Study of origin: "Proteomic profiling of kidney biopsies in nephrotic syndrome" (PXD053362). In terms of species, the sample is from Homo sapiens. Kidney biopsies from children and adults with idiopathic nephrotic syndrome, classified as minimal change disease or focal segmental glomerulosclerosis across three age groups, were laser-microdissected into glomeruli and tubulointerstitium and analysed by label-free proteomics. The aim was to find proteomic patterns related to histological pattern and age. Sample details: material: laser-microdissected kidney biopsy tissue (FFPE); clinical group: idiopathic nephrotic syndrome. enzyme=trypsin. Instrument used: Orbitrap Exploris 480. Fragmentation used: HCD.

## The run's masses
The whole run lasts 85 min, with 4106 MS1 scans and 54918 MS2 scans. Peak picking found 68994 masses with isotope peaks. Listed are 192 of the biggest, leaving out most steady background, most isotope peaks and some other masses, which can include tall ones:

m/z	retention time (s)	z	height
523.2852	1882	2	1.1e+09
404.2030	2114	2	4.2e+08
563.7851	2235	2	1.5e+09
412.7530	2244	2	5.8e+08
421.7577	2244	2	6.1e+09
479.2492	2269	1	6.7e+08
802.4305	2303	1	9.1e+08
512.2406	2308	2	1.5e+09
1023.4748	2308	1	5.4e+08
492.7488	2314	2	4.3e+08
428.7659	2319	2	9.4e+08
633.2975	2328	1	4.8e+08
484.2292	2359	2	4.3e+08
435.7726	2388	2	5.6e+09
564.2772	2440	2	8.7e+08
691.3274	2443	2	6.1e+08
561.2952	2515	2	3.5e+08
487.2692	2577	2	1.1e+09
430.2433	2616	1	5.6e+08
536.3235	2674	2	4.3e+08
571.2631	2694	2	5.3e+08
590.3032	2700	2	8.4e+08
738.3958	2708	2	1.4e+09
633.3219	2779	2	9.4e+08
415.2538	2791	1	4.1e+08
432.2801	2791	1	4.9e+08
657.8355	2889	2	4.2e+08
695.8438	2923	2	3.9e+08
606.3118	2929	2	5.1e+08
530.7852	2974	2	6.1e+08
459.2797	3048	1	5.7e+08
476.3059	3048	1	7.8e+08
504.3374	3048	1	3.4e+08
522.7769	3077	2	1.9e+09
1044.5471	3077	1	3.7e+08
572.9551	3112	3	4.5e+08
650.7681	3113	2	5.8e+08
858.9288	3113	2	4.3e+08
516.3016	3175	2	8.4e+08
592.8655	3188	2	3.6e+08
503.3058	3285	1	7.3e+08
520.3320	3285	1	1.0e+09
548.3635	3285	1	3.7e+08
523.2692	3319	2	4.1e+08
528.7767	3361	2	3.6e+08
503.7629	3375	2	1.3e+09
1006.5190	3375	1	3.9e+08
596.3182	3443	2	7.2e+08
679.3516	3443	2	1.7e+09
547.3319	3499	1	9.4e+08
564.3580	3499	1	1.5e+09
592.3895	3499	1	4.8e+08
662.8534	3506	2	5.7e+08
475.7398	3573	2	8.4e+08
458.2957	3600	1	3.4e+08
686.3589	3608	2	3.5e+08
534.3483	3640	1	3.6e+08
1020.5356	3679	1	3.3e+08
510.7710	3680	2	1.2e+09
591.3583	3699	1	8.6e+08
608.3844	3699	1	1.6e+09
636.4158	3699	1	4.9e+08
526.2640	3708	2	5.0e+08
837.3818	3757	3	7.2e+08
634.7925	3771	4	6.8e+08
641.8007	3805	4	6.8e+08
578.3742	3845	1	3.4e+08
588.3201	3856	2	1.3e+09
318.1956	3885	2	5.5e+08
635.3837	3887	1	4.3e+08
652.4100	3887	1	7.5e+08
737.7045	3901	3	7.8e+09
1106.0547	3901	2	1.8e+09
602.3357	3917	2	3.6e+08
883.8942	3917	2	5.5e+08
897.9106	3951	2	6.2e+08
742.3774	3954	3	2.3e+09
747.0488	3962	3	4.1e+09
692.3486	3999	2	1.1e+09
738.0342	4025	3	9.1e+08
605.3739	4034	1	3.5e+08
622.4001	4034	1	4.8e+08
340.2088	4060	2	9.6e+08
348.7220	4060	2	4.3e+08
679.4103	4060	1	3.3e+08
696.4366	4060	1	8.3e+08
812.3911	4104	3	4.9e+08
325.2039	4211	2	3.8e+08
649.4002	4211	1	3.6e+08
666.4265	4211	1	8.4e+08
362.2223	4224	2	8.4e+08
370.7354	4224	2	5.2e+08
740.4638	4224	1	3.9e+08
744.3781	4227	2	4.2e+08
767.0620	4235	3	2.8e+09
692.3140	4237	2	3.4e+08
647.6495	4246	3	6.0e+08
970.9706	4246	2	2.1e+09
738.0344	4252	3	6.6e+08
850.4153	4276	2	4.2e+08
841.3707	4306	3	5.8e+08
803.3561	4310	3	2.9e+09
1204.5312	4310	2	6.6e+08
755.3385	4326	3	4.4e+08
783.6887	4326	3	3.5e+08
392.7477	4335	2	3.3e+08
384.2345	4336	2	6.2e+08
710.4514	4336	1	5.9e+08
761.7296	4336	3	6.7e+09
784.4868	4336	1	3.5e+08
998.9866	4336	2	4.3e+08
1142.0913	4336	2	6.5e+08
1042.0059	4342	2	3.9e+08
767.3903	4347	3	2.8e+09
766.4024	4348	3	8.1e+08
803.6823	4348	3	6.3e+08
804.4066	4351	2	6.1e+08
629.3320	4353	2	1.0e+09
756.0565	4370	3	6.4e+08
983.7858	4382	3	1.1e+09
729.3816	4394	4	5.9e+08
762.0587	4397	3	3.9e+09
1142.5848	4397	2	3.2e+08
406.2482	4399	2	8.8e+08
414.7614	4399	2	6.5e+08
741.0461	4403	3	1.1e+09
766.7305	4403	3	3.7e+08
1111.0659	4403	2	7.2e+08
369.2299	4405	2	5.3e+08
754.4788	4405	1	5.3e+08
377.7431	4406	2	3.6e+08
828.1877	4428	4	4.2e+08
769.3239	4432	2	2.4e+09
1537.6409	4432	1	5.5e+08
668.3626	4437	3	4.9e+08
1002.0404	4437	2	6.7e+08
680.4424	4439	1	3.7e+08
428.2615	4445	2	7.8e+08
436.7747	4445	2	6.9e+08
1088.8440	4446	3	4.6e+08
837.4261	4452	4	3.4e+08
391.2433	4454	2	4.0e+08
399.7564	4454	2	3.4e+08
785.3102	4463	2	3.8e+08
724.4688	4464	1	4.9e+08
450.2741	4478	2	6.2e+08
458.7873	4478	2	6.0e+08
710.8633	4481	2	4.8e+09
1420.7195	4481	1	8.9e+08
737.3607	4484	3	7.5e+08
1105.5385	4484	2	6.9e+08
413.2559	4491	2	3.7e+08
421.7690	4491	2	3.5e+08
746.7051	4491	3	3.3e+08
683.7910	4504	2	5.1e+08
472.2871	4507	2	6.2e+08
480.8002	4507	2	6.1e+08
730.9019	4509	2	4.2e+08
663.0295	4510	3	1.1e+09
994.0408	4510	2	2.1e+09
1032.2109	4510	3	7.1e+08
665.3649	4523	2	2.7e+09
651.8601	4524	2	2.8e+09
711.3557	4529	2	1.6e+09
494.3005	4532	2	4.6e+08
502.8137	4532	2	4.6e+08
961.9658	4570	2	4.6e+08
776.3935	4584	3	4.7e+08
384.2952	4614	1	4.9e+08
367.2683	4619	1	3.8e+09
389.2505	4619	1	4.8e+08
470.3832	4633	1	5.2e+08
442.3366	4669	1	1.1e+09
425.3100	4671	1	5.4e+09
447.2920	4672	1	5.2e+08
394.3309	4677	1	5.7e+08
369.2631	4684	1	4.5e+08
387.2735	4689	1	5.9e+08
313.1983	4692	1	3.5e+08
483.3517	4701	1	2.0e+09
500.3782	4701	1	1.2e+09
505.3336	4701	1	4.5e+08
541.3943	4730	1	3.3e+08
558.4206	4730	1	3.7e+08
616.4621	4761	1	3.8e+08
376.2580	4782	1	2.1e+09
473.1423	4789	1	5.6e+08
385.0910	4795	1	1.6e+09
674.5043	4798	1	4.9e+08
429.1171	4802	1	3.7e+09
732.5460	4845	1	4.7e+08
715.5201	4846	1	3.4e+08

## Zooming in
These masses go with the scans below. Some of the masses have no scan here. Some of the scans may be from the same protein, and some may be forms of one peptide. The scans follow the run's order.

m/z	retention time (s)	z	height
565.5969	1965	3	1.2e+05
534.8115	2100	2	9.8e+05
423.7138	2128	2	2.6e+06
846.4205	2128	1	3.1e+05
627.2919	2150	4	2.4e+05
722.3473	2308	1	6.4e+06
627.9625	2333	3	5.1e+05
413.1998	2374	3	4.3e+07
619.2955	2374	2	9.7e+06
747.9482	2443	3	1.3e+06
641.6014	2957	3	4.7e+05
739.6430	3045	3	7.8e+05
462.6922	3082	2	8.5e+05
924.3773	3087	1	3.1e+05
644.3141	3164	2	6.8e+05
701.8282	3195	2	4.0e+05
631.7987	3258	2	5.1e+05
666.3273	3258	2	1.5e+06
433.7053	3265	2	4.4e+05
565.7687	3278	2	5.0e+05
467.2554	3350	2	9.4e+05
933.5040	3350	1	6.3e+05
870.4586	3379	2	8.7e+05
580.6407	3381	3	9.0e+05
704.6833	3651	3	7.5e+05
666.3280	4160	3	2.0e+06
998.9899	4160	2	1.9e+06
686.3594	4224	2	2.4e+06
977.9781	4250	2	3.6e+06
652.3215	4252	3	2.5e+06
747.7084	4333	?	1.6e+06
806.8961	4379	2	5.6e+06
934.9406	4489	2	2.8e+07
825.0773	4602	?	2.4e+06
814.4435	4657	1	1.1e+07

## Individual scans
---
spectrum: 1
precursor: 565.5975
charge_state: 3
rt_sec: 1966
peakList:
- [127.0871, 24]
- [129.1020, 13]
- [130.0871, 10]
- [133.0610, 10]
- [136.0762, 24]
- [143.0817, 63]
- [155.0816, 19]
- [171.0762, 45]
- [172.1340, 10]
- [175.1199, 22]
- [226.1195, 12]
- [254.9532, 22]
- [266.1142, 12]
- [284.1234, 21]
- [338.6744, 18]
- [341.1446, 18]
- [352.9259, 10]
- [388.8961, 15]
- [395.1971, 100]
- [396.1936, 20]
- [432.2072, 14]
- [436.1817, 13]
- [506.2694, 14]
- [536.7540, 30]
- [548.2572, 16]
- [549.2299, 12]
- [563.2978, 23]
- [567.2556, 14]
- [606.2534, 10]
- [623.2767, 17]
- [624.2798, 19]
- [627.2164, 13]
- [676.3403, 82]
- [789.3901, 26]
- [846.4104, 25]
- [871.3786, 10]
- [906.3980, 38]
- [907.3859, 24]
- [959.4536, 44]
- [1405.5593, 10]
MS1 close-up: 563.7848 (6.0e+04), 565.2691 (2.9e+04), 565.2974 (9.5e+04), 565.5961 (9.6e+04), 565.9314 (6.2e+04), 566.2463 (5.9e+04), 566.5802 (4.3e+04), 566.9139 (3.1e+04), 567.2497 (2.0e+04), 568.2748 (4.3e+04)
Top hit: GP(ox)P(ox)GPQGP(ox)P(ox)GP(ox)P(ox)GPSFR, probability 0.70
From: Collagen alpha-1(XVIII) chain (COL18A1, P39060), if the peptide is right
Annotated peaks: [(127.0871, "internal-GP-CO"), (143.0817, "a_2"), (155.0816, "internal-GP"), (171.0762, "b_2"), (175.1199, "y_1"), (226.1195, "internal-PQ"), (266.1142, "b_3-H2O"), (284.1234, "b_3"), (338.6744, "y_6^2"), (341.1446, "b_4"), (395.1971, "y_7^2"), (506.2694, "y_4"), (536.7540, "y_10^2"), (549.2299, "b_6-NH3"), (563.2978, "y_5"), (606.2534, "b_7-NH3"), (623.2767, "b_7"), (676.3403, "y_6"), (789.3901, "y_7"), (846.4104, "y_8"), (906.3980, "b_10"), (959.4536, "y_9")]

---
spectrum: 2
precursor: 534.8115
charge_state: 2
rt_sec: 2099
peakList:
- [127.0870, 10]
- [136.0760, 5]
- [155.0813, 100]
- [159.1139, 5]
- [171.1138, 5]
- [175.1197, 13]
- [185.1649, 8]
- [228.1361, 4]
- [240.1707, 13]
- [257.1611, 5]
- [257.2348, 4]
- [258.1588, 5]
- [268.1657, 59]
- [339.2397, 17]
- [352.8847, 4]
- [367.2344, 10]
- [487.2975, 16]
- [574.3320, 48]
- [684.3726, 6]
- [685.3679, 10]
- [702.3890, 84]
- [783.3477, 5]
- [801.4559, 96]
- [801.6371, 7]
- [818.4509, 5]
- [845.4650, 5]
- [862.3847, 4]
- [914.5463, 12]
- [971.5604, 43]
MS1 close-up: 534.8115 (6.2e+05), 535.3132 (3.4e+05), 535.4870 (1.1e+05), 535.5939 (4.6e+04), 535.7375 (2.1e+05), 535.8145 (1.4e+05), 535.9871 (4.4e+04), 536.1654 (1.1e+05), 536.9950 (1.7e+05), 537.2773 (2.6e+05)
Top hit: PGIVQSGGVVR, probability 0.99
From: Basement membrane-specific heparan sulfate proteoglycan core protein (HSPG2, P98160)
Annotated peaks: [(127.0870, "a_2"), (155.0813, "b_2"), (171.1138, "internal-GI"), (175.1197, "y_1"), (228.1361, "internal-VQ"), (240.1707, "a_3"), (257.1611, "y_2-NH3"), (268.1657, "b_3"), (339.2397, "a_4"), (367.2344, "b_4"), (487.2975, "y_5"), (574.3320, "y_6"), (684.3726, "y_7-H2O"), (685.3679, "y_7-NH3"), (702.3890, "y_7"), (801.4559, "y_8"), (914.5463, "y_9"), (971.5604, "y_10")]

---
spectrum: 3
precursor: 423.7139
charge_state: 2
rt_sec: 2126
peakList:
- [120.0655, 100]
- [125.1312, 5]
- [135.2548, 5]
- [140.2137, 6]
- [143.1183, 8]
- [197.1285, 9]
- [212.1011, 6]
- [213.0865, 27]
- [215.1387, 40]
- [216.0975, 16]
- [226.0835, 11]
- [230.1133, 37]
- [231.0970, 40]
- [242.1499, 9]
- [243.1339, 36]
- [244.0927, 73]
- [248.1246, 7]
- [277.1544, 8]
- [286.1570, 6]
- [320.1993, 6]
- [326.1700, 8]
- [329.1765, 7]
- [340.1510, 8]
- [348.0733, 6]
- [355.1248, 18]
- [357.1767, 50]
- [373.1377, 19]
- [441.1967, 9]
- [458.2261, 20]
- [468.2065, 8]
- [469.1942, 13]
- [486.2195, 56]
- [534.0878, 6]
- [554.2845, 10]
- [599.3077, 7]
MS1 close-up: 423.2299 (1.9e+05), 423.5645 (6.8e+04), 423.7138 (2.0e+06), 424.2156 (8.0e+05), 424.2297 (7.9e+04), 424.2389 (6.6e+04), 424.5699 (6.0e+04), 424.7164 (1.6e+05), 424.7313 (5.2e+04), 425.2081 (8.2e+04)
Top hit: LENEIQT, probability 0.95
From: Keratin, type I cytoskeletal 10 (KRT10, P13645) (or a close relative), a common contaminant
Annotated peaks: [(120.0655, "y_1"), (215.1387, "a_2"), (216.0975, "internal-EN-CO"), (226.0835, "internal-EN-H2O"), (230.1133, "y_2-H2O"), (231.0970, "y_2-NH3"), (242.1499, "internal-IQ"), (243.1339, "b_2"), (244.0927, "internal-EN"), (248.1246, "y_2"), (340.1510, "b_3-NH3"), (355.1248, "internal-ENE-H2O"), (357.1767, "b_3"), (373.1377, "internal-ENE"), (458.2261, "a_4"), (468.2065, "b_4-H2O"), (469.1942, "b_4-NH3"), (486.2195, "b_4"), (599.3077, "b_5")]

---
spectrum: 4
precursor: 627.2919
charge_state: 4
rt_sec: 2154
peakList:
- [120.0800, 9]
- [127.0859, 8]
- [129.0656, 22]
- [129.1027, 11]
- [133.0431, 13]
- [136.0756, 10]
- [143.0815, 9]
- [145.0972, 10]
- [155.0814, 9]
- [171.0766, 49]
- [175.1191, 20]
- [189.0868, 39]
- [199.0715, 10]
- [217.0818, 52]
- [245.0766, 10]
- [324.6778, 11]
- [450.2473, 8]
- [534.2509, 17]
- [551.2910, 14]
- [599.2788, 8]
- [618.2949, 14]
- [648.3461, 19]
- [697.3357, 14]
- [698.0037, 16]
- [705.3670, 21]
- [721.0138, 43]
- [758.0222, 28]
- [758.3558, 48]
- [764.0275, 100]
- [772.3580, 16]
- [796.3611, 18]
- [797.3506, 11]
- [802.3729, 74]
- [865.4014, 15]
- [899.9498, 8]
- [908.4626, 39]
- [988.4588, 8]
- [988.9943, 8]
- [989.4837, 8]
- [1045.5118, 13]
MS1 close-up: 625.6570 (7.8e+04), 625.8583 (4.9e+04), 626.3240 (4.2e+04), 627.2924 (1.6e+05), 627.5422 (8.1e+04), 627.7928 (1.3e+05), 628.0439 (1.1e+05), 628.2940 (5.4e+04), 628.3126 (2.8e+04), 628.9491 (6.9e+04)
Top hit: TDEANC(cam)PTK(me)RPEEVC(cam)GPTQFR, probability 0.25 / TDEANC(cam)PTKRPE(me)EVC(cam)GPTQFR, probability 0.25 / TDEANC(cam)PTKRPEE(me)VC(cam)GPTQFR, probability 0.25 / TDEANC(cam)PTKR(me)PEEVC(cam)GPTQFR, probability 0.05
From: Basement membrane-specific heparan sulfate proteoglycan core protein (HSPG2, P98160)
Annotated peaks, assuming the first: [(120.0800, "imm F"), (127.0859, "internal-GP-CO"), (133.0431, "imm C(cam)"), (155.0814, "internal-GP"), (175.1191, "y_1"), (189.0868, "a_2"), (199.0715, "b_2-H2O"), (217.0818, "b_2"), (245.0766, "internal-DE"), (324.6778, "y_5^2"), (450.2473, "y_3"), (551.2910, "y_4"), (648.3461, "y_5"), (697.3357, "y_17^3"), (705.3670, "y_6"), (721.0138, "y_18^3"), (764.0275, "y_19^3"), (802.3729, "y_20^3"), (865.4014, "y_7"), (899.9498, "y_15-NH3^2"), (908.4626, "y_15^2")]

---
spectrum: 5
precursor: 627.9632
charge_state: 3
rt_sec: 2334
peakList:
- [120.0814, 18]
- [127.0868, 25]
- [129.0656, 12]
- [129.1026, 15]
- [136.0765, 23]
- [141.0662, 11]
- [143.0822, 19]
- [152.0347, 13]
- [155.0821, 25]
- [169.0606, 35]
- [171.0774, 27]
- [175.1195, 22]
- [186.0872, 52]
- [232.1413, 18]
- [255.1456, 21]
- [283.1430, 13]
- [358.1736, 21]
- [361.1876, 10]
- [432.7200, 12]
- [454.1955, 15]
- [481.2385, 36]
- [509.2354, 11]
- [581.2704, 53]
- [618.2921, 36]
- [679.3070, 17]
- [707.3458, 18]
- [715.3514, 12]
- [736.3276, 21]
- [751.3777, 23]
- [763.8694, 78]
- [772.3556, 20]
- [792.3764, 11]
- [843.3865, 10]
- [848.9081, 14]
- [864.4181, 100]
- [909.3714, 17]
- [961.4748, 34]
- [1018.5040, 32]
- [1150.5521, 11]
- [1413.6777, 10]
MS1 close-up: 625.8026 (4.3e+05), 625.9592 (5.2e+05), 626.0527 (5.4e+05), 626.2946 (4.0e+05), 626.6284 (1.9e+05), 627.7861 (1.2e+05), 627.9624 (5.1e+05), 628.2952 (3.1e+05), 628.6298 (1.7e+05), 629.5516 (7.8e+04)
Top hit: GQP(ox)GP(ox)P(ox)GPQGPP(ox)GIGYEGR, probability 0.65 / GQP(ox)GPP(ox)GP(ox)QGPP(ox)GIGYEGR, probability 0.05
From: Collagen alpha-1(XVIII) chain (COL18A1, P39060), if the peptide is right
Annotated peaks, assuming the first: [(127.0868, "internal-GP-CO"), (136.0765, "imm Y"), (143.0822, "internal-P(ox)G-CO"), (155.0821, "internal-GP"), (169.0606, "b_2-NH3"), (171.0774, "internal-P(ox)G"), (175.1195, "y_1"), (186.0872, "b_2"), (232.1413, "y_2"), (283.1430, "internal-GPQ"), (361.1876, "y_3"), (432.7200, "y_8^2"), (454.1955, "internal-P(ox)GP(ox)P(ox)G"), (481.2385, "y_9^2"), (509.2354, "internal-P(ox)P(ox)GPQ"), (581.2704, "y_5"), (707.3458, "y_14^2"), (736.3276, "b_8"), (751.3777, "y_7"), (763.8694, "y_15^2"), (792.3764, "y_16^2"), (848.9081, "y_17^2"), (864.4181, "y_8"), (961.4748, "y_9"), (1018.5040, "y_10"), (1413.6777, "y_14")]

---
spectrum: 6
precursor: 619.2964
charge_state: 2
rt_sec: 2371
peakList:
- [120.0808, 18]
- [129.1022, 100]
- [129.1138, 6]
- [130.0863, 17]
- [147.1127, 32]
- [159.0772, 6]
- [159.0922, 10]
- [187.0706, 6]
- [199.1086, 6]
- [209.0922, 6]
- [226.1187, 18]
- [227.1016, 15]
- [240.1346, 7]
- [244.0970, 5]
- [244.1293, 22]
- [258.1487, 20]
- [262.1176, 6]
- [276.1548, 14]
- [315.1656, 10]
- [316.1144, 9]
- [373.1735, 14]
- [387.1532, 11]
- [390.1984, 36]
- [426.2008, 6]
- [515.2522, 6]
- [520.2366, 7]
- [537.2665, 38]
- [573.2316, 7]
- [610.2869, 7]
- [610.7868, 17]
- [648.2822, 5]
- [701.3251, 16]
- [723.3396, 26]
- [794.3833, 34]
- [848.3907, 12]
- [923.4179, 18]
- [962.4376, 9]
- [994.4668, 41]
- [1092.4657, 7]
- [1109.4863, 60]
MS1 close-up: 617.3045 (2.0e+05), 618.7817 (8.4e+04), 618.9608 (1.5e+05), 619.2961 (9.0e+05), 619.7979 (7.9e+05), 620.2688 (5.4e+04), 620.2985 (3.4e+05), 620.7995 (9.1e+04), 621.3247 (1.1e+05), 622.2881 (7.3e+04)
Top hit: KDAEAWFNEK, probability 0.99
From: Keratin, type I cytoskeletal 10 (KRT10, P13645) (or a close relative), a common contaminant
Annotated peaks: [(120.0808, "imm F"), (129.1022, "y_1-H2O"), (130.0863, "y_1-NH3"), (147.1127, "y_1"), (159.0772, "internal-DA-CO"), (159.0922, "imm W"), (187.0706, "internal-DA"), (226.1187, "b_2-H2O"), (227.1016, "b_2-NH3"), (244.1293, "b_2"), (258.1487, "y_2-H2O"), (262.1176, "internal-FN"), (276.1548, "y_2"), (315.1656, "b_3"), (316.1144, "internal-DAE"), (373.1735, "y_3-NH3"), (387.1532, "internal-DAEA"), (390.1984, "y_3"), (426.2008, "b_4-H2O"), (515.2522, "b_5"), (520.2366, "y_4-NH3"), (537.2665, "y_4"), (610.2869, "p-H2O^2"), (610.7868, "p-NH3^2"), (701.3251, "b_6"), (723.3396, "y_5"), (794.3833, "y_6"), (848.3907, "b_7"), (923.4179, "y_7"), (962.4376, "b_8"), (994.4668, "y_8"), (1092.4657, "y_9-NH3"), (1109.4863, "y_9")]

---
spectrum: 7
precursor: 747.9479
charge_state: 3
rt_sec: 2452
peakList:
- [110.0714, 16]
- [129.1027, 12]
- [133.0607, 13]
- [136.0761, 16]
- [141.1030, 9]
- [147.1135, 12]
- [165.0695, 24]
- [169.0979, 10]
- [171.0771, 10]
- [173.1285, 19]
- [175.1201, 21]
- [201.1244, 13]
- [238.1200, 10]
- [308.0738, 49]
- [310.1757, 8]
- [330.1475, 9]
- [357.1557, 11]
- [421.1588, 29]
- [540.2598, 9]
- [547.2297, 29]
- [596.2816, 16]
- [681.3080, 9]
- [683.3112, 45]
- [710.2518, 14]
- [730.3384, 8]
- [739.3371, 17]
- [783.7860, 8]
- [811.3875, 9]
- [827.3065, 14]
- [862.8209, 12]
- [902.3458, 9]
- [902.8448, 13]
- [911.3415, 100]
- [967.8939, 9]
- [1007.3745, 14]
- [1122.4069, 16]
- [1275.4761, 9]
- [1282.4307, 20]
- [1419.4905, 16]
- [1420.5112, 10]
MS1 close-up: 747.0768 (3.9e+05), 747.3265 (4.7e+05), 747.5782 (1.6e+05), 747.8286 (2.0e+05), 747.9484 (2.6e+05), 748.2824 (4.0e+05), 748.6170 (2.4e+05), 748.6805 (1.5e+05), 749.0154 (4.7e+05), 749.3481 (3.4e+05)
Top hit: M(ox)C(cam)IPASFHC(cam)DEESDC(cam)PDR, probability 0.99
From: Basement membrane-specific heparan sulfate proteoglycan core protein (HSPG2, P98160)
Annotated peaks: [(110.0714, "imm H"), (141.1030, "internal-PA-CO"), (169.0979, "internal-PA"), (175.1201, "y_1"), (308.0738, "b_2"), (421.1588, "b_3"), (540.2598, "internal-PASFH"), (547.2297, "y_4"), (710.2518, "y_11^2"), (783.7860, "y_12^2"), (827.3065, "y_13^2"), (862.8209, "y_14^2"), (902.3458, "y_15-H2O^2"), (902.8448, "y_15-NH3^2"), (911.3415, "y_15^2"), (967.8939, "y_16^2"), (1007.3745, "y_8"), (1122.4069, "y_9"), (1282.4307, "y_10"), (1419.4905, "y_11")]

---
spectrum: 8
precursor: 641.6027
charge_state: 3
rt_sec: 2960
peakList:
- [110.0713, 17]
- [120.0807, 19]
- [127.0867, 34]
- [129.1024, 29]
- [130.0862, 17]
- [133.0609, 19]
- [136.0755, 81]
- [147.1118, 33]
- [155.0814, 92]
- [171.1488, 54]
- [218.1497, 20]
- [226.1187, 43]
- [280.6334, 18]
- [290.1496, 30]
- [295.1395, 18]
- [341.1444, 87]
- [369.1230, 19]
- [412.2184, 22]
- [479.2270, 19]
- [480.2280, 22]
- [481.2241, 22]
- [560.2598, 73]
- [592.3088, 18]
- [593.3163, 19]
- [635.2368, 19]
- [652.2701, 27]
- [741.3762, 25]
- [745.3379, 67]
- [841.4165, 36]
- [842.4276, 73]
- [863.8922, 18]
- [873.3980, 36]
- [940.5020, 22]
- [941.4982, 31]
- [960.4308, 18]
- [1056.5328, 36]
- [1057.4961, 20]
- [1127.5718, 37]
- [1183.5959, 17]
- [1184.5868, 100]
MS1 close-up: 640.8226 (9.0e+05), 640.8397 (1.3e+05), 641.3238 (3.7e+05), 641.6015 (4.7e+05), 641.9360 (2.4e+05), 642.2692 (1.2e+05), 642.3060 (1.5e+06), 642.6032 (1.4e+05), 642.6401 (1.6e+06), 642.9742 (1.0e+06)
Top hit: C(pyrocam)APGYYGNPSQGQPC(cam)QR, probability 0.35
From: Basement membrane-specific heparan sulfate proteoglycan core protein (HSPG2, P98160), if the peptide is right
Annotated peaks: [(136.0755, "imm Y"), (226.1187, "internal-APG"), (280.6334, "y_4^2"), (369.1230, "b_4"), (560.2598, "y_4"), (652.2701, "internal-PGYYGN"), (745.3379, "y_6"), (873.3980, "y_7"), (960.4308, "y_8")]

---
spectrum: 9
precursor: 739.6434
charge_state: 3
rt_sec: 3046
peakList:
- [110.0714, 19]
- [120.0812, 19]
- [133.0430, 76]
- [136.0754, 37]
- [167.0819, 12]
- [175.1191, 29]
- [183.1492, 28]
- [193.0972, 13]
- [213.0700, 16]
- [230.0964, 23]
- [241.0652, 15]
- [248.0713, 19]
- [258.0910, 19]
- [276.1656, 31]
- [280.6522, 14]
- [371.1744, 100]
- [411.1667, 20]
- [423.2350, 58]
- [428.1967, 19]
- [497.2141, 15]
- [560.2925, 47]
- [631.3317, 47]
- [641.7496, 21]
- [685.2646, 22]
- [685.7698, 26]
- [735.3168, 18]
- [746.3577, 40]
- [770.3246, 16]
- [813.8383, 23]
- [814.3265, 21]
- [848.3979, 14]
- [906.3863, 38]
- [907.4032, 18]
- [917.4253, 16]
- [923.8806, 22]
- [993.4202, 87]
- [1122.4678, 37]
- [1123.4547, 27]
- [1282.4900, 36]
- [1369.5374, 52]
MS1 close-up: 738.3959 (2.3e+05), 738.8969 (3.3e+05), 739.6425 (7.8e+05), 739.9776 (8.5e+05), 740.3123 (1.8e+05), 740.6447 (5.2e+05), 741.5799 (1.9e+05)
Top hit: C(cam)PIGYSGLSC(cam)ESC(cam)DAHFTR, probability 0.98
From: Basement membrane-specific heparan sulfate proteoglycan core protein (HSPG2, P98160)
Annotated peaks: [(110.0714, "imm H"), (120.0812, "imm F"), (133.0430, "a_1"), (136.0754, "imm Y"), (175.1191, "y_1"), (230.0964, "a_2"), (248.0713, "internal-SC(cam)"), (258.0910, "b_2"), (276.1656, "y_2"), (280.6522, "y_4^2"), (371.1744, "b_3"), (423.2350, "y_3"), (428.1967, "b_4"), (497.2141, "y_8^2"), (560.2925, "y_4"), (631.3317, "y_5"), (641.7496, "y_10^2"), (685.2646, "y_11^2"), (685.7698, "y_11^2 isotope"), (735.3168, "b_7"), (746.3577, "y_6"), (770.3246, "y_13^2"), (813.8383, "y_14^2"), (848.3979, "b_8"), (906.3863, "y_7"), (917.4253, "b_9-H2O"), (923.8806, "y_16^2"), (993.4202, "y_8"), (1122.4678, "y_9"), (1282.4900, "y_10"), (1369.5374, "y_11")]

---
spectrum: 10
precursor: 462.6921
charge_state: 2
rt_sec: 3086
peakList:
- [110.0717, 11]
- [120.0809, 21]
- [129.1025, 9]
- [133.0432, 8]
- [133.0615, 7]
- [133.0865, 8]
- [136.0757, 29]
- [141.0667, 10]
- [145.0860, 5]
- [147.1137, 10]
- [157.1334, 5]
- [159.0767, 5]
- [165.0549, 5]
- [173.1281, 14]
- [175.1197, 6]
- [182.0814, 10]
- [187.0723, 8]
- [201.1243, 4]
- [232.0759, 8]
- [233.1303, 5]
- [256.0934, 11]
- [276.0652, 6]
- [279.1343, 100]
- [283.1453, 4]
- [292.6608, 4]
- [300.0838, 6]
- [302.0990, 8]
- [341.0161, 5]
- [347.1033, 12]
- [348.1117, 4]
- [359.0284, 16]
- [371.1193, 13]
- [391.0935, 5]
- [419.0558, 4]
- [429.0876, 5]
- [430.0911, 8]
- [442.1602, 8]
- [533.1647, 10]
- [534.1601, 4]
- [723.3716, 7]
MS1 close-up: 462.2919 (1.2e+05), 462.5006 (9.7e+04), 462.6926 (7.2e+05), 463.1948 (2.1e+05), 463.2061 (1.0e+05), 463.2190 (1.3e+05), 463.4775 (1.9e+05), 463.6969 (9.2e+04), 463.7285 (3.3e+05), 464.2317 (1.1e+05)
Top hit: ADDC(cam)ALPY, probability 0.98
From: Tubulointerstitial nephritis antigen-like (TINAGL1, Q9GZM7)
Annotated peaks: [(133.0432, "imm C(cam)"), (136.0757, "imm Y"), (159.0767, "a_2"), (182.0814, "y_1"), (187.0723, "b_2"), (232.0759, "internal-C(cam)A"), (276.0652, "internal-DC(cam)"), (279.1343, "y_2"), (302.0990, "b_3"), (347.1033, "internal-DC(cam)A"), (391.0935, "internal-DDC(cam)"), (533.1647, "b_5")]

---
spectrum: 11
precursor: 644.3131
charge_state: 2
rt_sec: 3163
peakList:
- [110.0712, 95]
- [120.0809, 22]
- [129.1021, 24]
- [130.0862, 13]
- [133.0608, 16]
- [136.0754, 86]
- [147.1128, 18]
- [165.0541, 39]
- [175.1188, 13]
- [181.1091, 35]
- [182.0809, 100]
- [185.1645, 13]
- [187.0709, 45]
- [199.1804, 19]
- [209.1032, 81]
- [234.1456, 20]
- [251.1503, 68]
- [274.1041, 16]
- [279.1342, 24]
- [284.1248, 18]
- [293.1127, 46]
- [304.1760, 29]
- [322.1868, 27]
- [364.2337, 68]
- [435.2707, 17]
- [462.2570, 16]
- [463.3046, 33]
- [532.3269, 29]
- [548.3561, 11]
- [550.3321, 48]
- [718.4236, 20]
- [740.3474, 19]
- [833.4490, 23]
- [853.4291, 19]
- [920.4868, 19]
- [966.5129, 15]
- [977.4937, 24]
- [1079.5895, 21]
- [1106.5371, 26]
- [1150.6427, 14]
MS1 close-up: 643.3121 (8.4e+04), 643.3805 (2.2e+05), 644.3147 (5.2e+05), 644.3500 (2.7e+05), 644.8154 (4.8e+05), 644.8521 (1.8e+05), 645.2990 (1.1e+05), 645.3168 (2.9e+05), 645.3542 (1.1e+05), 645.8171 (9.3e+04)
Top hit: LHLVSPADSGEY, probability 0.99
From: Basement membrane-specific heparan sulfate proteoglycan core protein (HSPG2, P98160)
Annotated peaks: [(110.0712, "imm H"), (136.0754, "imm Y"), (182.0809, "y_1"), (187.0709, "internal-AD"), (251.1503, "b_2"), (274.1041, "internal-ADS"), (284.1248, "internal-PAD"), (293.1127, "y_2-H2O"), (364.2337, "b_3"), (463.3046, "b_4"), (532.3269, "b_5-H2O"), (550.3321, "b_5"), (718.4236, "b_7"), (833.4490, "b_8"), (920.4868, "b_9"), (977.4937, "b_10"), (1106.5371, "b_11")]

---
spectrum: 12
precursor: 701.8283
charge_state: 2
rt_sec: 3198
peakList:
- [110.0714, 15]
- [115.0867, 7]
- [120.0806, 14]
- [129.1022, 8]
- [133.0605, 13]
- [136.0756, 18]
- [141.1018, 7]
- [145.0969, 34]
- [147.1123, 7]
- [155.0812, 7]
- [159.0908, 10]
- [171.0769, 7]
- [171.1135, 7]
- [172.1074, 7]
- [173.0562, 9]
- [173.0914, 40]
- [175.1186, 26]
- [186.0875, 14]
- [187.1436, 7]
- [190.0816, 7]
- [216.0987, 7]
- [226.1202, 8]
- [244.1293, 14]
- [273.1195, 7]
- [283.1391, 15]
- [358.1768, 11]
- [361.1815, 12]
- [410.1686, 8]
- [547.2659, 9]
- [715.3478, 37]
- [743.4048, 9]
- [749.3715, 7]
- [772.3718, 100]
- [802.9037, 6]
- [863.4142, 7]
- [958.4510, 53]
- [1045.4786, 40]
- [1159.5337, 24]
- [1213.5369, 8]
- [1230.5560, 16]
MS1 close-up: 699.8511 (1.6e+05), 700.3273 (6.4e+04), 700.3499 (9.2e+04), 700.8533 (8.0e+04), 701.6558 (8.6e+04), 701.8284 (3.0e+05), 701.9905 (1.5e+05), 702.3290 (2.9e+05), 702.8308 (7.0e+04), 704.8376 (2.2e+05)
Top hit: TAANSWGPAWGER, probability 0.99
From: Tubulointerstitial nephritis antigen-like (TINAGL1, Q9GZM7)
Annotated peaks: [(145.0969, "a_2"), (155.0812, "b_2-H2O"), (159.0908, "imm W"), (173.0914, "b_2"), (175.1186, "y_1"), (186.0875, "internal-AN"), (226.1202, "b_3-H2O"), (244.1293, "b_3"), (273.1195, "internal-ANS"), (358.1768, "b_4"), (361.1815, "y_3"), (547.2659, "y_4"), (715.3478, "y_6"), (772.3718, "y_7"), (958.4510, "y_8"), (1045.4786, "y_9"), (1159.5337, "y_10"), (1213.5369, "y_11-NH3"), (1230.5560, "y_11")]

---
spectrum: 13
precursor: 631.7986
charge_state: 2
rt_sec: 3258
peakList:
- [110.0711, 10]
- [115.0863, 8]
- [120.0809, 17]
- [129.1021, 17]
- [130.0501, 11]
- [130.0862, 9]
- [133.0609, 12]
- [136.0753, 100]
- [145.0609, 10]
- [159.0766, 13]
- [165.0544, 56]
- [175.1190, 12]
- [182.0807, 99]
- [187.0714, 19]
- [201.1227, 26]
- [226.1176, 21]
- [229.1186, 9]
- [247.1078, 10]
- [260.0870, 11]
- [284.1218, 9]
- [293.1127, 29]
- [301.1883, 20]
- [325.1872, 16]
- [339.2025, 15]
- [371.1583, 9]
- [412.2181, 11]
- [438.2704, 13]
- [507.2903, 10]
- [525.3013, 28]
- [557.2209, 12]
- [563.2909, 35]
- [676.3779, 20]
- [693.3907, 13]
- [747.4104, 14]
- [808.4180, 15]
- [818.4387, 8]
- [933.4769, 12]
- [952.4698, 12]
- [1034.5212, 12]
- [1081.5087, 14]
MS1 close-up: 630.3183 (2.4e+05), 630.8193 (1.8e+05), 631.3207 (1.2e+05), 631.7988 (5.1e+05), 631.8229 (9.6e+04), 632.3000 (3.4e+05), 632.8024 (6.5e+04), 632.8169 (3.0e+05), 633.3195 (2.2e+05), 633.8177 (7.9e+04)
Top hit: LPQVSPADSGEY, probability 0.98
From: Basement membrane-specific heparan sulfate proteoglycan core protein (HSPG2, P98160)
Annotated peaks: [(136.0753, "imm Y"), (145.0609, "internal-SG"), (159.0766, "internal-AD-CO"), (182.0807, "y_1"), (187.0714, "internal-AD"), (226.1176, "internal-PQ"), (260.0870, "internal-DSG"), (284.1218, "internal-PAD"), (293.1127, "y_2-H2O"), (325.1872, "internal-PQV"), (339.2025, "b_3"), (412.2181, "internal-PQVS"), (438.2704, "b_4"), (507.2903, "b_5-H2O"), (525.3013, "b_5"), (557.2209, "internal-PADSGE"), (693.3907, "b_7"), (808.4180, "b_8"), (952.4698, "b_10"), (1081.5087, "b_11")]

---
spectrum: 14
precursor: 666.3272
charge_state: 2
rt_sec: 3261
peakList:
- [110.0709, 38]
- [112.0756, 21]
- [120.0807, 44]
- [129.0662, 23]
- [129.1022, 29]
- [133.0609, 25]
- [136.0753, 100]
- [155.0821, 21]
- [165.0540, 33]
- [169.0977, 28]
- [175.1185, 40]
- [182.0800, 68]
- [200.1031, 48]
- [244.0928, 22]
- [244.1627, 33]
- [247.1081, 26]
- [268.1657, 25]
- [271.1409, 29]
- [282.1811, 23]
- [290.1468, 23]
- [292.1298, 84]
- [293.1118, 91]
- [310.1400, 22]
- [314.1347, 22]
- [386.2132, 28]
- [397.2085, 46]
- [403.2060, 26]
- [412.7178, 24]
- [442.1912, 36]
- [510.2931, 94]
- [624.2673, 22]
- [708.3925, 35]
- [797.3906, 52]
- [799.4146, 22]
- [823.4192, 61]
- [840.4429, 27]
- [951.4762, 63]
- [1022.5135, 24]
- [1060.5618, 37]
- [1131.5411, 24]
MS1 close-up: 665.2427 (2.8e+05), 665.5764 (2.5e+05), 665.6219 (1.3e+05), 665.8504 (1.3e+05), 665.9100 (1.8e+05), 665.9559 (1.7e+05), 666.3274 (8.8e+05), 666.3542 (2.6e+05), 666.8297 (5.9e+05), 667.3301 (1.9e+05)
Top hit: LPAVEPTDQAQY, probability 0.99
From: Basement membrane-specific heparan sulfate proteoglycan core protein (HSPG2, P98160)
Annotated peaks: [(136.0753, "imm Y"), (182.0800, "y_1"), (268.1657, "internal-PAV"), (282.1811, "b_3"), (292.1298, "y_2-H2O"), (293.1118, "y_2-NH3"), (310.1400, "y_2"), (314.1347, "internal-PTD"), (397.2085, "internal-PAVE"), (442.1912, "internal-PTDQ"), (510.2931, "b_5"), (624.2673, "y_5"), (708.3925, "b_7"), (823.4192, "b_8"), (951.4762, "b_9"), (1022.5135, "b_10")]

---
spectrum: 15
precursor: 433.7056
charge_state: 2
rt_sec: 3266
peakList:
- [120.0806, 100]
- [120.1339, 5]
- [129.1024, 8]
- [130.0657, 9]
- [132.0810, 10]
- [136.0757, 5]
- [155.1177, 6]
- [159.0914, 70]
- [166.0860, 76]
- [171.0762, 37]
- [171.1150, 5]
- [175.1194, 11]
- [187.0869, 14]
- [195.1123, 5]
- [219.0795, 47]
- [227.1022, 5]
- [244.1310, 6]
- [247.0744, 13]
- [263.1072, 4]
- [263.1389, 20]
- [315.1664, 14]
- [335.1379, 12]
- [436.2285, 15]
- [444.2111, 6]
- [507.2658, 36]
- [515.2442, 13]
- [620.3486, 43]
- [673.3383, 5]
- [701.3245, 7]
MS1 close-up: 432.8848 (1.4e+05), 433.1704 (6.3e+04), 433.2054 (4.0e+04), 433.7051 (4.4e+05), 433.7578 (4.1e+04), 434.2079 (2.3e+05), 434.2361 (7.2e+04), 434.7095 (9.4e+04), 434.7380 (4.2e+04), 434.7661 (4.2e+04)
Against scan 6, this peptide measures about 371.18 Da lighter. The peaks in common include that scan's b_2, b_3, b_5 and b_6. Shifted by that mass: scan 6's y_4 to 166.0860 (y_1 here).
Top hit: KDAEAWF, probability 0.95
From: Keratin, type I cytoskeletal 10 (KRT10, P13645) (or a close relative), a common contaminant
Annotated peaks: [(120.0806, "imm F"), (159.0914, "imm W"), (166.0860, "y_1"), (227.1022, "b_2-NH3"), (244.1310, "b_2"), (315.1664, "b_3"), (444.2111, "b_4"), (515.2442, "b_5"), (701.3245, "b_6")]

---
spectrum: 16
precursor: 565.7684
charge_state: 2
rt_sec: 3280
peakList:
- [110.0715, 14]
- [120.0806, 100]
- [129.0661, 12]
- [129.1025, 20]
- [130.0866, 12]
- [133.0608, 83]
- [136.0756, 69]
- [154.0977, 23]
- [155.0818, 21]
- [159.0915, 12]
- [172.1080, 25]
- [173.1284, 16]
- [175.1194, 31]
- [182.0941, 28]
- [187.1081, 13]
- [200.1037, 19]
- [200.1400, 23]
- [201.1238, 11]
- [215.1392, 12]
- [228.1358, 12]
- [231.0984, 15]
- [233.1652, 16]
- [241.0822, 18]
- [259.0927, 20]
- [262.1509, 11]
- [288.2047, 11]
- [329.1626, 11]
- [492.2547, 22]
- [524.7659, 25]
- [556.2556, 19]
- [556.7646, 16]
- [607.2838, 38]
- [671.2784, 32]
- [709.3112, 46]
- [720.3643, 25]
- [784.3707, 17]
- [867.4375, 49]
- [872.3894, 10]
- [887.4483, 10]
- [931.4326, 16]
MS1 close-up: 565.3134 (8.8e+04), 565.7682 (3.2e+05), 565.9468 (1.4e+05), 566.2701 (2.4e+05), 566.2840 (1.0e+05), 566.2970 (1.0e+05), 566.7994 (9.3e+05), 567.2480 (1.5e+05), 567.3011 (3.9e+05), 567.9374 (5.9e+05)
Top hit: QAFIDFM(ox)SR, probability 0.99
From: Alpha-actinin-4 (ACTN4, O43707) (or a close relative)
Annotated peaks: [(120.0806, "imm F"), (172.1080, "a_2"), (175.1194, "y_1"), (182.0941, "b_2-H2O"), (200.1037, "b_2"), (262.1509, "y_2"), (329.1626, "b_3-H2O"), (492.2547, "y_4-CH4SO"), (556.2556, "y_4"), (556.7646, "p-H2O^2"), (607.2838, "y_5-CH4SO"), (671.2784, "y_5"), (720.3643, "y_6-CH4SO"), (784.3707, "y_6"), (867.4375, "y_7-CH4SO"), (931.4326, "y_7")]

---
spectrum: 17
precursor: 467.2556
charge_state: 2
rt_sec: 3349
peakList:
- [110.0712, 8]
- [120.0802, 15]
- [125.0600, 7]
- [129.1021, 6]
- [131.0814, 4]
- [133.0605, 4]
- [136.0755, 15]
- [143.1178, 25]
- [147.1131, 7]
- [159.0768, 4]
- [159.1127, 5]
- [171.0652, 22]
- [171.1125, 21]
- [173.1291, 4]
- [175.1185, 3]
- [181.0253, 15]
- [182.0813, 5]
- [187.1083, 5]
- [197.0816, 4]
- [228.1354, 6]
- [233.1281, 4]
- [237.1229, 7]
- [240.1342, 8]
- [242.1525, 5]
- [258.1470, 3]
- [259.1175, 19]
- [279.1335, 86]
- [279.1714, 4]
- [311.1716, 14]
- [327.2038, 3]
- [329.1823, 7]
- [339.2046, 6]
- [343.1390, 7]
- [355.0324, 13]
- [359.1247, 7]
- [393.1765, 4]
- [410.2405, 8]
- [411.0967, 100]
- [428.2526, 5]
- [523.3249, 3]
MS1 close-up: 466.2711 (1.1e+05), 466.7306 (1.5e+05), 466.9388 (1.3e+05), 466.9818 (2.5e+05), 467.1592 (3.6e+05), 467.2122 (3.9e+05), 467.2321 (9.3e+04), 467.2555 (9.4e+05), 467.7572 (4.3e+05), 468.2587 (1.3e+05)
Top hit: VAASVLNPY, probability 0.99
From: ATP synthase peripheral stalk subunit OSCP, mitochondrial (ATP5PO, P48047)
Annotated peaks: [(136.0755, "imm Y"), (143.1178, "a_2"), (171.1125, "b_2"), (182.0813, "y_1"), (240.1342, "internal-ASV-H2O"), (242.1525, "b_3"), (258.1470, "internal-ASV"), (279.1335, "y_2"), (311.1716, "b_4-H2O"), (327.2038, "internal-VLN"), (329.1823, "b_4"), (393.1765, "y_3"), (410.2405, "b_5-H2O"), (428.2526, "b_5"), (523.3249, "b_6-H2O")]

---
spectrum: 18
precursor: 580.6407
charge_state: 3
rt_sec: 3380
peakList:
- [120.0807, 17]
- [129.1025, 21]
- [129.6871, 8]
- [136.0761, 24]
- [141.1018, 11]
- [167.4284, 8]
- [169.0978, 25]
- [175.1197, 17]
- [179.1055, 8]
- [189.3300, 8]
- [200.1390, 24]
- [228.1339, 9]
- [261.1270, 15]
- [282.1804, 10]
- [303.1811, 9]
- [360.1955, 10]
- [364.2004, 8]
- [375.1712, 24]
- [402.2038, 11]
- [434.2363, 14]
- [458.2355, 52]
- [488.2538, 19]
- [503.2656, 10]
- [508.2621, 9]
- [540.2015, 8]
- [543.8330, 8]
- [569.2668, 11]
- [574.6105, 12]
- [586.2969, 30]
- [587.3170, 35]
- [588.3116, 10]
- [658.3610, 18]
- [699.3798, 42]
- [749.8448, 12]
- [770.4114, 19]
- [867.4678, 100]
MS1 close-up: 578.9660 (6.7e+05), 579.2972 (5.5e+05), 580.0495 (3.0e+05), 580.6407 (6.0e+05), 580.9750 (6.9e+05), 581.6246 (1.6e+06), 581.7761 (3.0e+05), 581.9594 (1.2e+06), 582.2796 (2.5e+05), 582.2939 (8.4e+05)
Top hit: NIM(ox)LVASQPALQGPER, probability 0.99
From: Basement membrane-specific heparan sulfate proteoglycan core protein (HSPG2, P98160)
Annotated peaks: [(141.1018, "internal-PA-CO"), (169.0978, "internal-PA"), (175.1197, "y_1"), (200.1390, "a_2"), (228.1339, "b_2"), (261.1270, "internal-IM(ox)"), (282.1804, "internal-PAL"), (360.1955, "internal-M(ox)LV"), (375.1712, "b_3"), (434.2363, "y_8^2"), (458.2355, "y_4"), (488.2538, "b_4"), (569.2668, "y_5-NH3"), (586.2969, "y_5"), (587.3170, "b_5"), (658.3610, "b_6"), (699.3798, "y_6"), (770.4114, "y_7"), (867.4678, "y_8")]

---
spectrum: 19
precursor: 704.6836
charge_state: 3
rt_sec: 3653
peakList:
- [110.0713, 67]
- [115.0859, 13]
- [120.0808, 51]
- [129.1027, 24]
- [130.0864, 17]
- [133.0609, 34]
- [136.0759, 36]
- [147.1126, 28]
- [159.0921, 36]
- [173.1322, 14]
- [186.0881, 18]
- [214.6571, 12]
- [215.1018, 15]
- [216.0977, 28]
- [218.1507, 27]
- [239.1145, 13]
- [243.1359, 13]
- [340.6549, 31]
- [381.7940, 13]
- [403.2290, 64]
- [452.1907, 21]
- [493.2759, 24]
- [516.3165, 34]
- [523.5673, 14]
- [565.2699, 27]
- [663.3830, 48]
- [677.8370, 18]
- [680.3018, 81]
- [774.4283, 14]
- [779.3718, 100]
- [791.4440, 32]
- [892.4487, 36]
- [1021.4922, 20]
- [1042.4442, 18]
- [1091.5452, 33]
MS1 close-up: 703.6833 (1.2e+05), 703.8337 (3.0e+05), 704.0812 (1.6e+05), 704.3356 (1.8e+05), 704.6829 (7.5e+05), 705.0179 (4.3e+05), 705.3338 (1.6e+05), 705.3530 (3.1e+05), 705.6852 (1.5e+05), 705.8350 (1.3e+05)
Top hit: GEHNIEVLEGNEQFINAAK, probability 0.99
From: Serine protease 1 (PRSS1, P07477) (or a close relative)
Annotated peaks: [(110.0713, "imm H"), (120.0808, "imm F"), (129.1027, "y_1-H2O"), (130.0864, "y_1-NH3"), (147.1126, "y_1"), (186.0881, "internal-NA"), (218.1507, "y_2"), (243.1359, "internal-IE"), (340.6549, "b_6^2"), (403.2290, "y_4"), (516.3165, "y_5"), (663.3830, "y_6"), (680.3018, "b_6"), (774.4283, "y_7-NH3"), (779.3718, "b_7"), (791.4440, "y_7"), (892.4487, "b_8"), (1021.4922, "b_9"), (1091.5452, "y_10")]

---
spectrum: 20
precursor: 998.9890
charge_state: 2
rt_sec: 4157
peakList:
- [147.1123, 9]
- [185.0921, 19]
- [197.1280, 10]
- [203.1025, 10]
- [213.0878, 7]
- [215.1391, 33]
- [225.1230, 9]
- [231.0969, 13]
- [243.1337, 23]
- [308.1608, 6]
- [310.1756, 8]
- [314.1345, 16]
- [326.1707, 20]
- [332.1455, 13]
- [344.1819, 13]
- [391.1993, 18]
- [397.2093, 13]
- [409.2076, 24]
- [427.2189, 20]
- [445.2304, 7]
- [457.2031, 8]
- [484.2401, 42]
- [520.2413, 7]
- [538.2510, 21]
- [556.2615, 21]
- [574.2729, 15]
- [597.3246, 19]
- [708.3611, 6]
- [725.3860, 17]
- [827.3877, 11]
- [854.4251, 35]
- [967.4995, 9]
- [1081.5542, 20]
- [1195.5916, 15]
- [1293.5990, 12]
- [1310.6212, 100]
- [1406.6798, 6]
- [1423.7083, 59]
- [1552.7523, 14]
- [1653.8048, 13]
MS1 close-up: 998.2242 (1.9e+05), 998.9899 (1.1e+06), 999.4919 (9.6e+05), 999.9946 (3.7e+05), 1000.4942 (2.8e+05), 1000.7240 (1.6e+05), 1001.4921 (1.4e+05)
Top hit: ELTTEIDNNIEQISSYK, probability 0.99
From: Keratin, type I cytoskeletal 10 (KRT10, P13645) (or a close relative), a common contaminant
Annotated peaks: [(147.1123, "y_1"), (185.0921, "internal-TT-H2O"), (203.1025, "internal-TT"), (213.0878, "internal-TE-H2O"), (215.1391, "a_2"), (225.1230, "b_2-H2O"), (231.0969, "internal-TE"), (243.1337, "b_2"), (310.1756, "y_2"), (314.1345, "internal-TTE-H2O"), (326.1707, "b_3-H2O"), (332.1455, "internal-TTE"), (344.1819, "b_3"), (397.2093, "y_3"), (427.2189, "b_4-H2O"), (445.2304, "b_4"), (457.2031, "internal-IDNN"), (484.2401, "y_4"), (556.2615, "b_5-H2O"), (574.2729, "b_5"), (597.3246, "y_5"), (708.3611, "y_6-NH3"), (725.3860, "y_6"), (854.4251, "y_7"), (1081.5542, "y_9"), (1195.5916, "y_10"), (1293.5990, "y_11-NH3"), (1310.6212, "y_11"), (1406.6798, "y_12-NH3"), (1423.7083, "y_12"), (1552.7523, "y_13"), (1653.8048, "y_14")]

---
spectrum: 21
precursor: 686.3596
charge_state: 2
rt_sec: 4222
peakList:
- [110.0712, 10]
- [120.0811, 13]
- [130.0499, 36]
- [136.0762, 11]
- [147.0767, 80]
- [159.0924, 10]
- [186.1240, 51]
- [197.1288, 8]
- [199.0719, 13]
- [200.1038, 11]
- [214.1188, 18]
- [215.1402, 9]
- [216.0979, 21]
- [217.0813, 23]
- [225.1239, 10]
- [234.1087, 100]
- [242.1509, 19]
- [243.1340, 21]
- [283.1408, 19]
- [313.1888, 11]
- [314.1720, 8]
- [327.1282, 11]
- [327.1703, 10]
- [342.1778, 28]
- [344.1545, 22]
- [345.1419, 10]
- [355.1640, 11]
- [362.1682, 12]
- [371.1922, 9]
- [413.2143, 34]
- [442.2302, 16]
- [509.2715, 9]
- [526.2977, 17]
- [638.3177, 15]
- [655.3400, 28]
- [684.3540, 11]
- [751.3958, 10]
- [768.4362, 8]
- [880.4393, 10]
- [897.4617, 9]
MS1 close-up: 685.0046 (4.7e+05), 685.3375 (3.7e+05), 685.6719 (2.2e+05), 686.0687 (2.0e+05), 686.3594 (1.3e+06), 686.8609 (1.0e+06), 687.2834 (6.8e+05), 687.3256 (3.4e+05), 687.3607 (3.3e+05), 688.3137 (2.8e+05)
Top hit: NVQALEIELQSQ, probability 0.99
From: Keratin, type I cytoskeletal 10 (KRT10, P13645) (or a close relative), a common contaminant
Annotated peaks: [(130.0499, "y_1-NH3"), (147.0767, "y_1"), (186.1240, "a_2"), (200.1038, "internal-QA"), (214.1188, "b_2"), (215.1402, "internal-LE-CO"), (216.0979, "y_2-H2O"), (217.0813, "y_2-NH3"), (225.1239, "internal-LE-H2O"), (234.1087, "y_2"), (242.1509, "internal-LQ"), (243.1340, "internal-LE"), (313.1888, "internal-QAL"), (314.1720, "internal-ALE"), (342.1778, "b_3"), (344.1545, "y_3-H2O"), (345.1419, "y_3-NH3"), (362.1682, "y_3"), (371.1922, "internal-ELQ"), (413.2143, "b_4"), (442.2302, "internal-QALE"), (509.2715, "b_5-NH3"), (526.2977, "b_5"), (638.3177, "b_6-NH3"), (655.3400, "b_6"), (751.3958, "b_7-NH3"), (880.4393, "b_8-NH3"), (897.4617, "b_8")]

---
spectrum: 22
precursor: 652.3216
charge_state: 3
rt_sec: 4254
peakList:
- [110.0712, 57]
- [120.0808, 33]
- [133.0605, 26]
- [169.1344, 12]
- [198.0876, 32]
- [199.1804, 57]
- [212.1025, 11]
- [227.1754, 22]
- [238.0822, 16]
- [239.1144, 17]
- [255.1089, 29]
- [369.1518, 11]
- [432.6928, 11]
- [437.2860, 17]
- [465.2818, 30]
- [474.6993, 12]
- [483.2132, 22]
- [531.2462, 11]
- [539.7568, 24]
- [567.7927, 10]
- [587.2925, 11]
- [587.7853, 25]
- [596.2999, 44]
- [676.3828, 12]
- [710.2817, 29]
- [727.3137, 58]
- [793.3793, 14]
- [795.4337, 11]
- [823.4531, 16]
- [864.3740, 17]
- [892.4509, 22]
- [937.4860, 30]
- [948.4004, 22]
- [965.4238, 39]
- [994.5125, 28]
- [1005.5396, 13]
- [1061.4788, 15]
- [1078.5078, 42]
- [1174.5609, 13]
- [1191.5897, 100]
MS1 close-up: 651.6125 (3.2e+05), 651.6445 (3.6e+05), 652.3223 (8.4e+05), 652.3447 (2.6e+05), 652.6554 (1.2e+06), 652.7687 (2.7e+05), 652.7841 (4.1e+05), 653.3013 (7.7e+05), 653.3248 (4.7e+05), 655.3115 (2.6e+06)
Top hit: LGEHNIEVLEGNEQFIN, probability 0.85
From: Serine protease 1 (PRSS1, P07477) (or a close relative)
Annotated peaks: [(110.0712, "imm H"), (120.0808, "imm F"), (133.0605, "y_1"), (567.7927, "b_10^2"), (587.2925, "b_11-H2O^2"), (587.7853, "b_11-NH3^2"), (596.2999, "b_11^2"), (793.3793, "b_7"), (892.4509, "b_8"), (1005.5396, "b_9"), (1174.5609, "b_11-NH3"), (1191.5897, "b_11")]

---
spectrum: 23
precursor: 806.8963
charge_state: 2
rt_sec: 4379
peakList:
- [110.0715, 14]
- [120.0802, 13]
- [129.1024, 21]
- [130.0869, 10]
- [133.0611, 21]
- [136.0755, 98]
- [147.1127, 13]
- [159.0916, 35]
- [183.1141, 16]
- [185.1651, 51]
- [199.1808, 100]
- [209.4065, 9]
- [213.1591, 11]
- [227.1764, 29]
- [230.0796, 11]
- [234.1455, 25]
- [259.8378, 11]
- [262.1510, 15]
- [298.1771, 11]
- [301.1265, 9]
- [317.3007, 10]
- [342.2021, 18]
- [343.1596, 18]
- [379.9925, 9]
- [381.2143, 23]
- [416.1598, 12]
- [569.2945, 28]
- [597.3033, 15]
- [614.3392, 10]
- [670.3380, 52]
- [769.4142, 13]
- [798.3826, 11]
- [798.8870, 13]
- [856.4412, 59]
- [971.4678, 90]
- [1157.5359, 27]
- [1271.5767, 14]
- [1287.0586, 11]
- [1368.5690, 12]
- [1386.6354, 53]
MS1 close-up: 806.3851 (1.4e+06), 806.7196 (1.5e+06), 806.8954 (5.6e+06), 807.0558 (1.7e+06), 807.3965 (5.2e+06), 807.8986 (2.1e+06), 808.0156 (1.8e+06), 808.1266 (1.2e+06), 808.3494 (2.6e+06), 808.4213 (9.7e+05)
Top hit: LLDNWDSVTSTFSK, probability 0.99
From: Apolipoprotein A-I (APOA1, P02647)
Annotated peaks: [(120.0802, "imm F"), (129.1024, "y_1-H2O"), (130.0869, "y_1-NH3"), (147.1127, "y_1"), (159.0916, "imm W"), (199.1808, "a_2"), (227.1764, "b_2"), (234.1455, "y_2"), (342.2021, "b_3"), (343.1596, "internal-LDN"), (381.2143, "y_3"), (416.1598, "internal-DNW"), (569.2945, "y_5"), (670.3380, "y_6"), (769.4142, "y_7"), (798.3826, "p-NH3^2"), (798.8870, "p-NH3^2 isotope"), (856.4412, "y_8"), (971.4678, "y_9"), (1157.5359, "y_10"), (1271.5767, "y_11"), (1386.6354, "y_12")]

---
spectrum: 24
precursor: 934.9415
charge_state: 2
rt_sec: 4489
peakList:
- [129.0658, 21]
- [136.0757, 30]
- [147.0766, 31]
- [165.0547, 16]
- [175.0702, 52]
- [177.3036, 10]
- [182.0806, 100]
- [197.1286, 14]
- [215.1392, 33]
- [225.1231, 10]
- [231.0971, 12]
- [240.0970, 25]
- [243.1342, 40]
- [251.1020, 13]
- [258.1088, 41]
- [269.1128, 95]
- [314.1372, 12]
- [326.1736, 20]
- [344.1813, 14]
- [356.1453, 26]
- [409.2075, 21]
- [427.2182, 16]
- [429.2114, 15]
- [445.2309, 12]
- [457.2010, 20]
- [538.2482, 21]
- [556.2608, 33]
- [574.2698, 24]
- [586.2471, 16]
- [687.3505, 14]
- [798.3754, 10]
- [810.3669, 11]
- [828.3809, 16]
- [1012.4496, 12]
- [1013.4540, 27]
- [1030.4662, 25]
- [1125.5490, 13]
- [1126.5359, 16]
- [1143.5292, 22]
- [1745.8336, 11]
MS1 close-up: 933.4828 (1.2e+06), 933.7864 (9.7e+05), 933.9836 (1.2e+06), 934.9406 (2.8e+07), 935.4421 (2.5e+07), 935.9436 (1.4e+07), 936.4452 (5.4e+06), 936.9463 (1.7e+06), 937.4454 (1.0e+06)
Against scan 20, this peptide measures about 128.10 Da lighter. The peaks in common include that scan's b_2, b_3, b_4 and b_5. Shifted by that mass: that scan's y_2 to 182.0806 (y_1 here), y_3 to 269.1128 (y_2 here), y_4 to 356.1453 (y_3 here).
Top hit: ELTTEIDNNIEQISSY, probability 0.99
From: Keratin, type I cytoskeletal 10 (KRT10, P13645) (or a close relative), a common contaminant
Annotated peaks: [(136.0757, "imm Y"), (147.0766, "internal-SS-CO"), (175.0702, "internal-SS"), (182.0806, "y_1"), (215.1392, "a_2"), (225.1231, "b_2-H2O"), (231.0971, "internal-TE"), (240.0970, "internal-EQ-H2O"), (243.1342, "b_2"), (251.1020, "y_2-H2O"), (258.1088, "internal-EQ"), (269.1128, "y_2"), (326.1736, "b_3-H2O"), (344.1813, "b_3"), (356.1453, "y_3"), (427.2182, "b_4-H2O"), (445.2309, "b_4"), (457.2010, "internal-IDNN"), (556.2608, "b_5-H2O"), (574.2698, "b_5"), (687.3505, "b_6"), (1012.4496, "b_9-H2O"), (1030.4662, "b_9"), (1125.5490, "b_10-H2O"), (1126.5359, "b_10-NH3")]

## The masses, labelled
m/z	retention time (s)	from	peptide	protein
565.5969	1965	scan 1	GP(ox)P(ox)GPQGP(ox)P(ox)GP(ox)P(ox)GPSFR (uncertain)	COL18A1, if the peptide is right
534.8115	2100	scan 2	PGIVQSGGVVR	HSPG2
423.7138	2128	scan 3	LENEIQT	KRT10 (or a close relative), a contaminant
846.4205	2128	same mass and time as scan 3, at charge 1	LENEIQT	KRT10 (or a close relative), a contaminant
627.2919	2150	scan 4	TDEANC(cam)PTK(me)RPEEVC(cam)GPTQFR (site uncertain)	HSPG2
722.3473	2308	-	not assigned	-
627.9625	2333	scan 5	GQP(ox)GP(ox)P(ox)GPQGPP(ox)GIGYEGR (uncertain)	COL18A1, if the peptide is right
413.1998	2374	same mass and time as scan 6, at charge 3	KDAEAWFNEK	KRT10 (or a close relative), a contaminant
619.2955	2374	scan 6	KDAEAWFNEK	KRT10 (or a close relative), a contaminant
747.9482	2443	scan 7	M(ox)C(cam)IPASFHC(cam)DEESDC(cam)PDR	HSPG2
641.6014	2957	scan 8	C(pyrocam)APGYYGNPSQGQPC(cam)QR (only a guess)	HSPG2, if the peptide is right
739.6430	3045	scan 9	C(cam)PIGYSGLSC(cam)ESC(cam)DAHFTR	HSPG2
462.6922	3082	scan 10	ADDC(cam)ALPY	TINAGL1
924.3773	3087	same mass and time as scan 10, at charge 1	ADDC(cam)ALPY	TINAGL1
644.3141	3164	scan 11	LHLVSPADSGEY	HSPG2
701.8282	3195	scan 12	TAANSWGPAWGER	TINAGL1
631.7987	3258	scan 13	LPQVSPADSGEY	HSPG2
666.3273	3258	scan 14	LPAVEPTDQAQY	HSPG2
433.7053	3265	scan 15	KDAEAWF	KRT10 (or a close relative), a contaminant
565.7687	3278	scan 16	QAFIDFM(ox)SR	ACTN4 (or a close relative)
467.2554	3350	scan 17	VAASVLNPY	ATP5PO
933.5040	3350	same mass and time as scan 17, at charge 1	VAASVLNPY	ATP5PO
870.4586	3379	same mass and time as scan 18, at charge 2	NIM(ox)LVASQPALQGPER	HSPG2
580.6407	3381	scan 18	NIM(ox)LVASQPALQGPER	HSPG2
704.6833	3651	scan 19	GEHNIEVLEGNEQFINAAK	PRSS1 (or a close relative)
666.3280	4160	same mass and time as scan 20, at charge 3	ELTTEIDNNIEQISSYK	KRT10 (or a close relative), a contaminant
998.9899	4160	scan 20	ELTTEIDNNIEQISSYK	KRT10 (or a close relative), a contaminant
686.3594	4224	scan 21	NVQALEIELQSQ	KRT10 (or a close relative), a contaminant
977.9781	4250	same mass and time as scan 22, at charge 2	LGEHNIEVLEGNEQFIN	PRSS1 (or a close relative)
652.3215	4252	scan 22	LGEHNIEVLEGNEQFIN	PRSS1 (or a close relative)
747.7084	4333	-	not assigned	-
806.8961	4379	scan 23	LLDNWDSVTSTFSK	APOA1
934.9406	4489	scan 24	ELTTEIDNNIEQISSY	KRT10 (or a close relative), a contaminant
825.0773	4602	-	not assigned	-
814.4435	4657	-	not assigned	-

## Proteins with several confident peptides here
- Scans 2, 4, 7, 9, 11, 13, 14 and 18: 8 peptides of Basement membrane-specific heparan sulfate proteoglycan core protein (HSPG2, P98160). These scans cover residues 354-374, 380-397, 733-751, 1441-1456, 1920-1931, 2104-2115, 2978-2989 and 3531-3541 of its 4391 residues. Scan 8 may belong here too.
- Scans 3, 6, 15, 20, 21 and 24: 6 peptides of Keratin, type I cytoskeletal 10 (KRT10, P13645), a common contaminant. These scans cover residues 334-343, 346-362, 371-382 and 442-448 of its 584 residues. 2 of the peptides could also come from a close relative.
- Scans 10 and 12: 2 peptides of Tubulointerstitial nephritis antigen-like (TINAGL1, Q9GZM7). These scans cover residues 59-66 and 422-434 of its 467 residues.
- Scans 19 and 22: 2 peptides of Serine protease 1 (PRSS1, P07477). These scans cover residues 73-92 of its 247 residues. Each could also come from a close relative.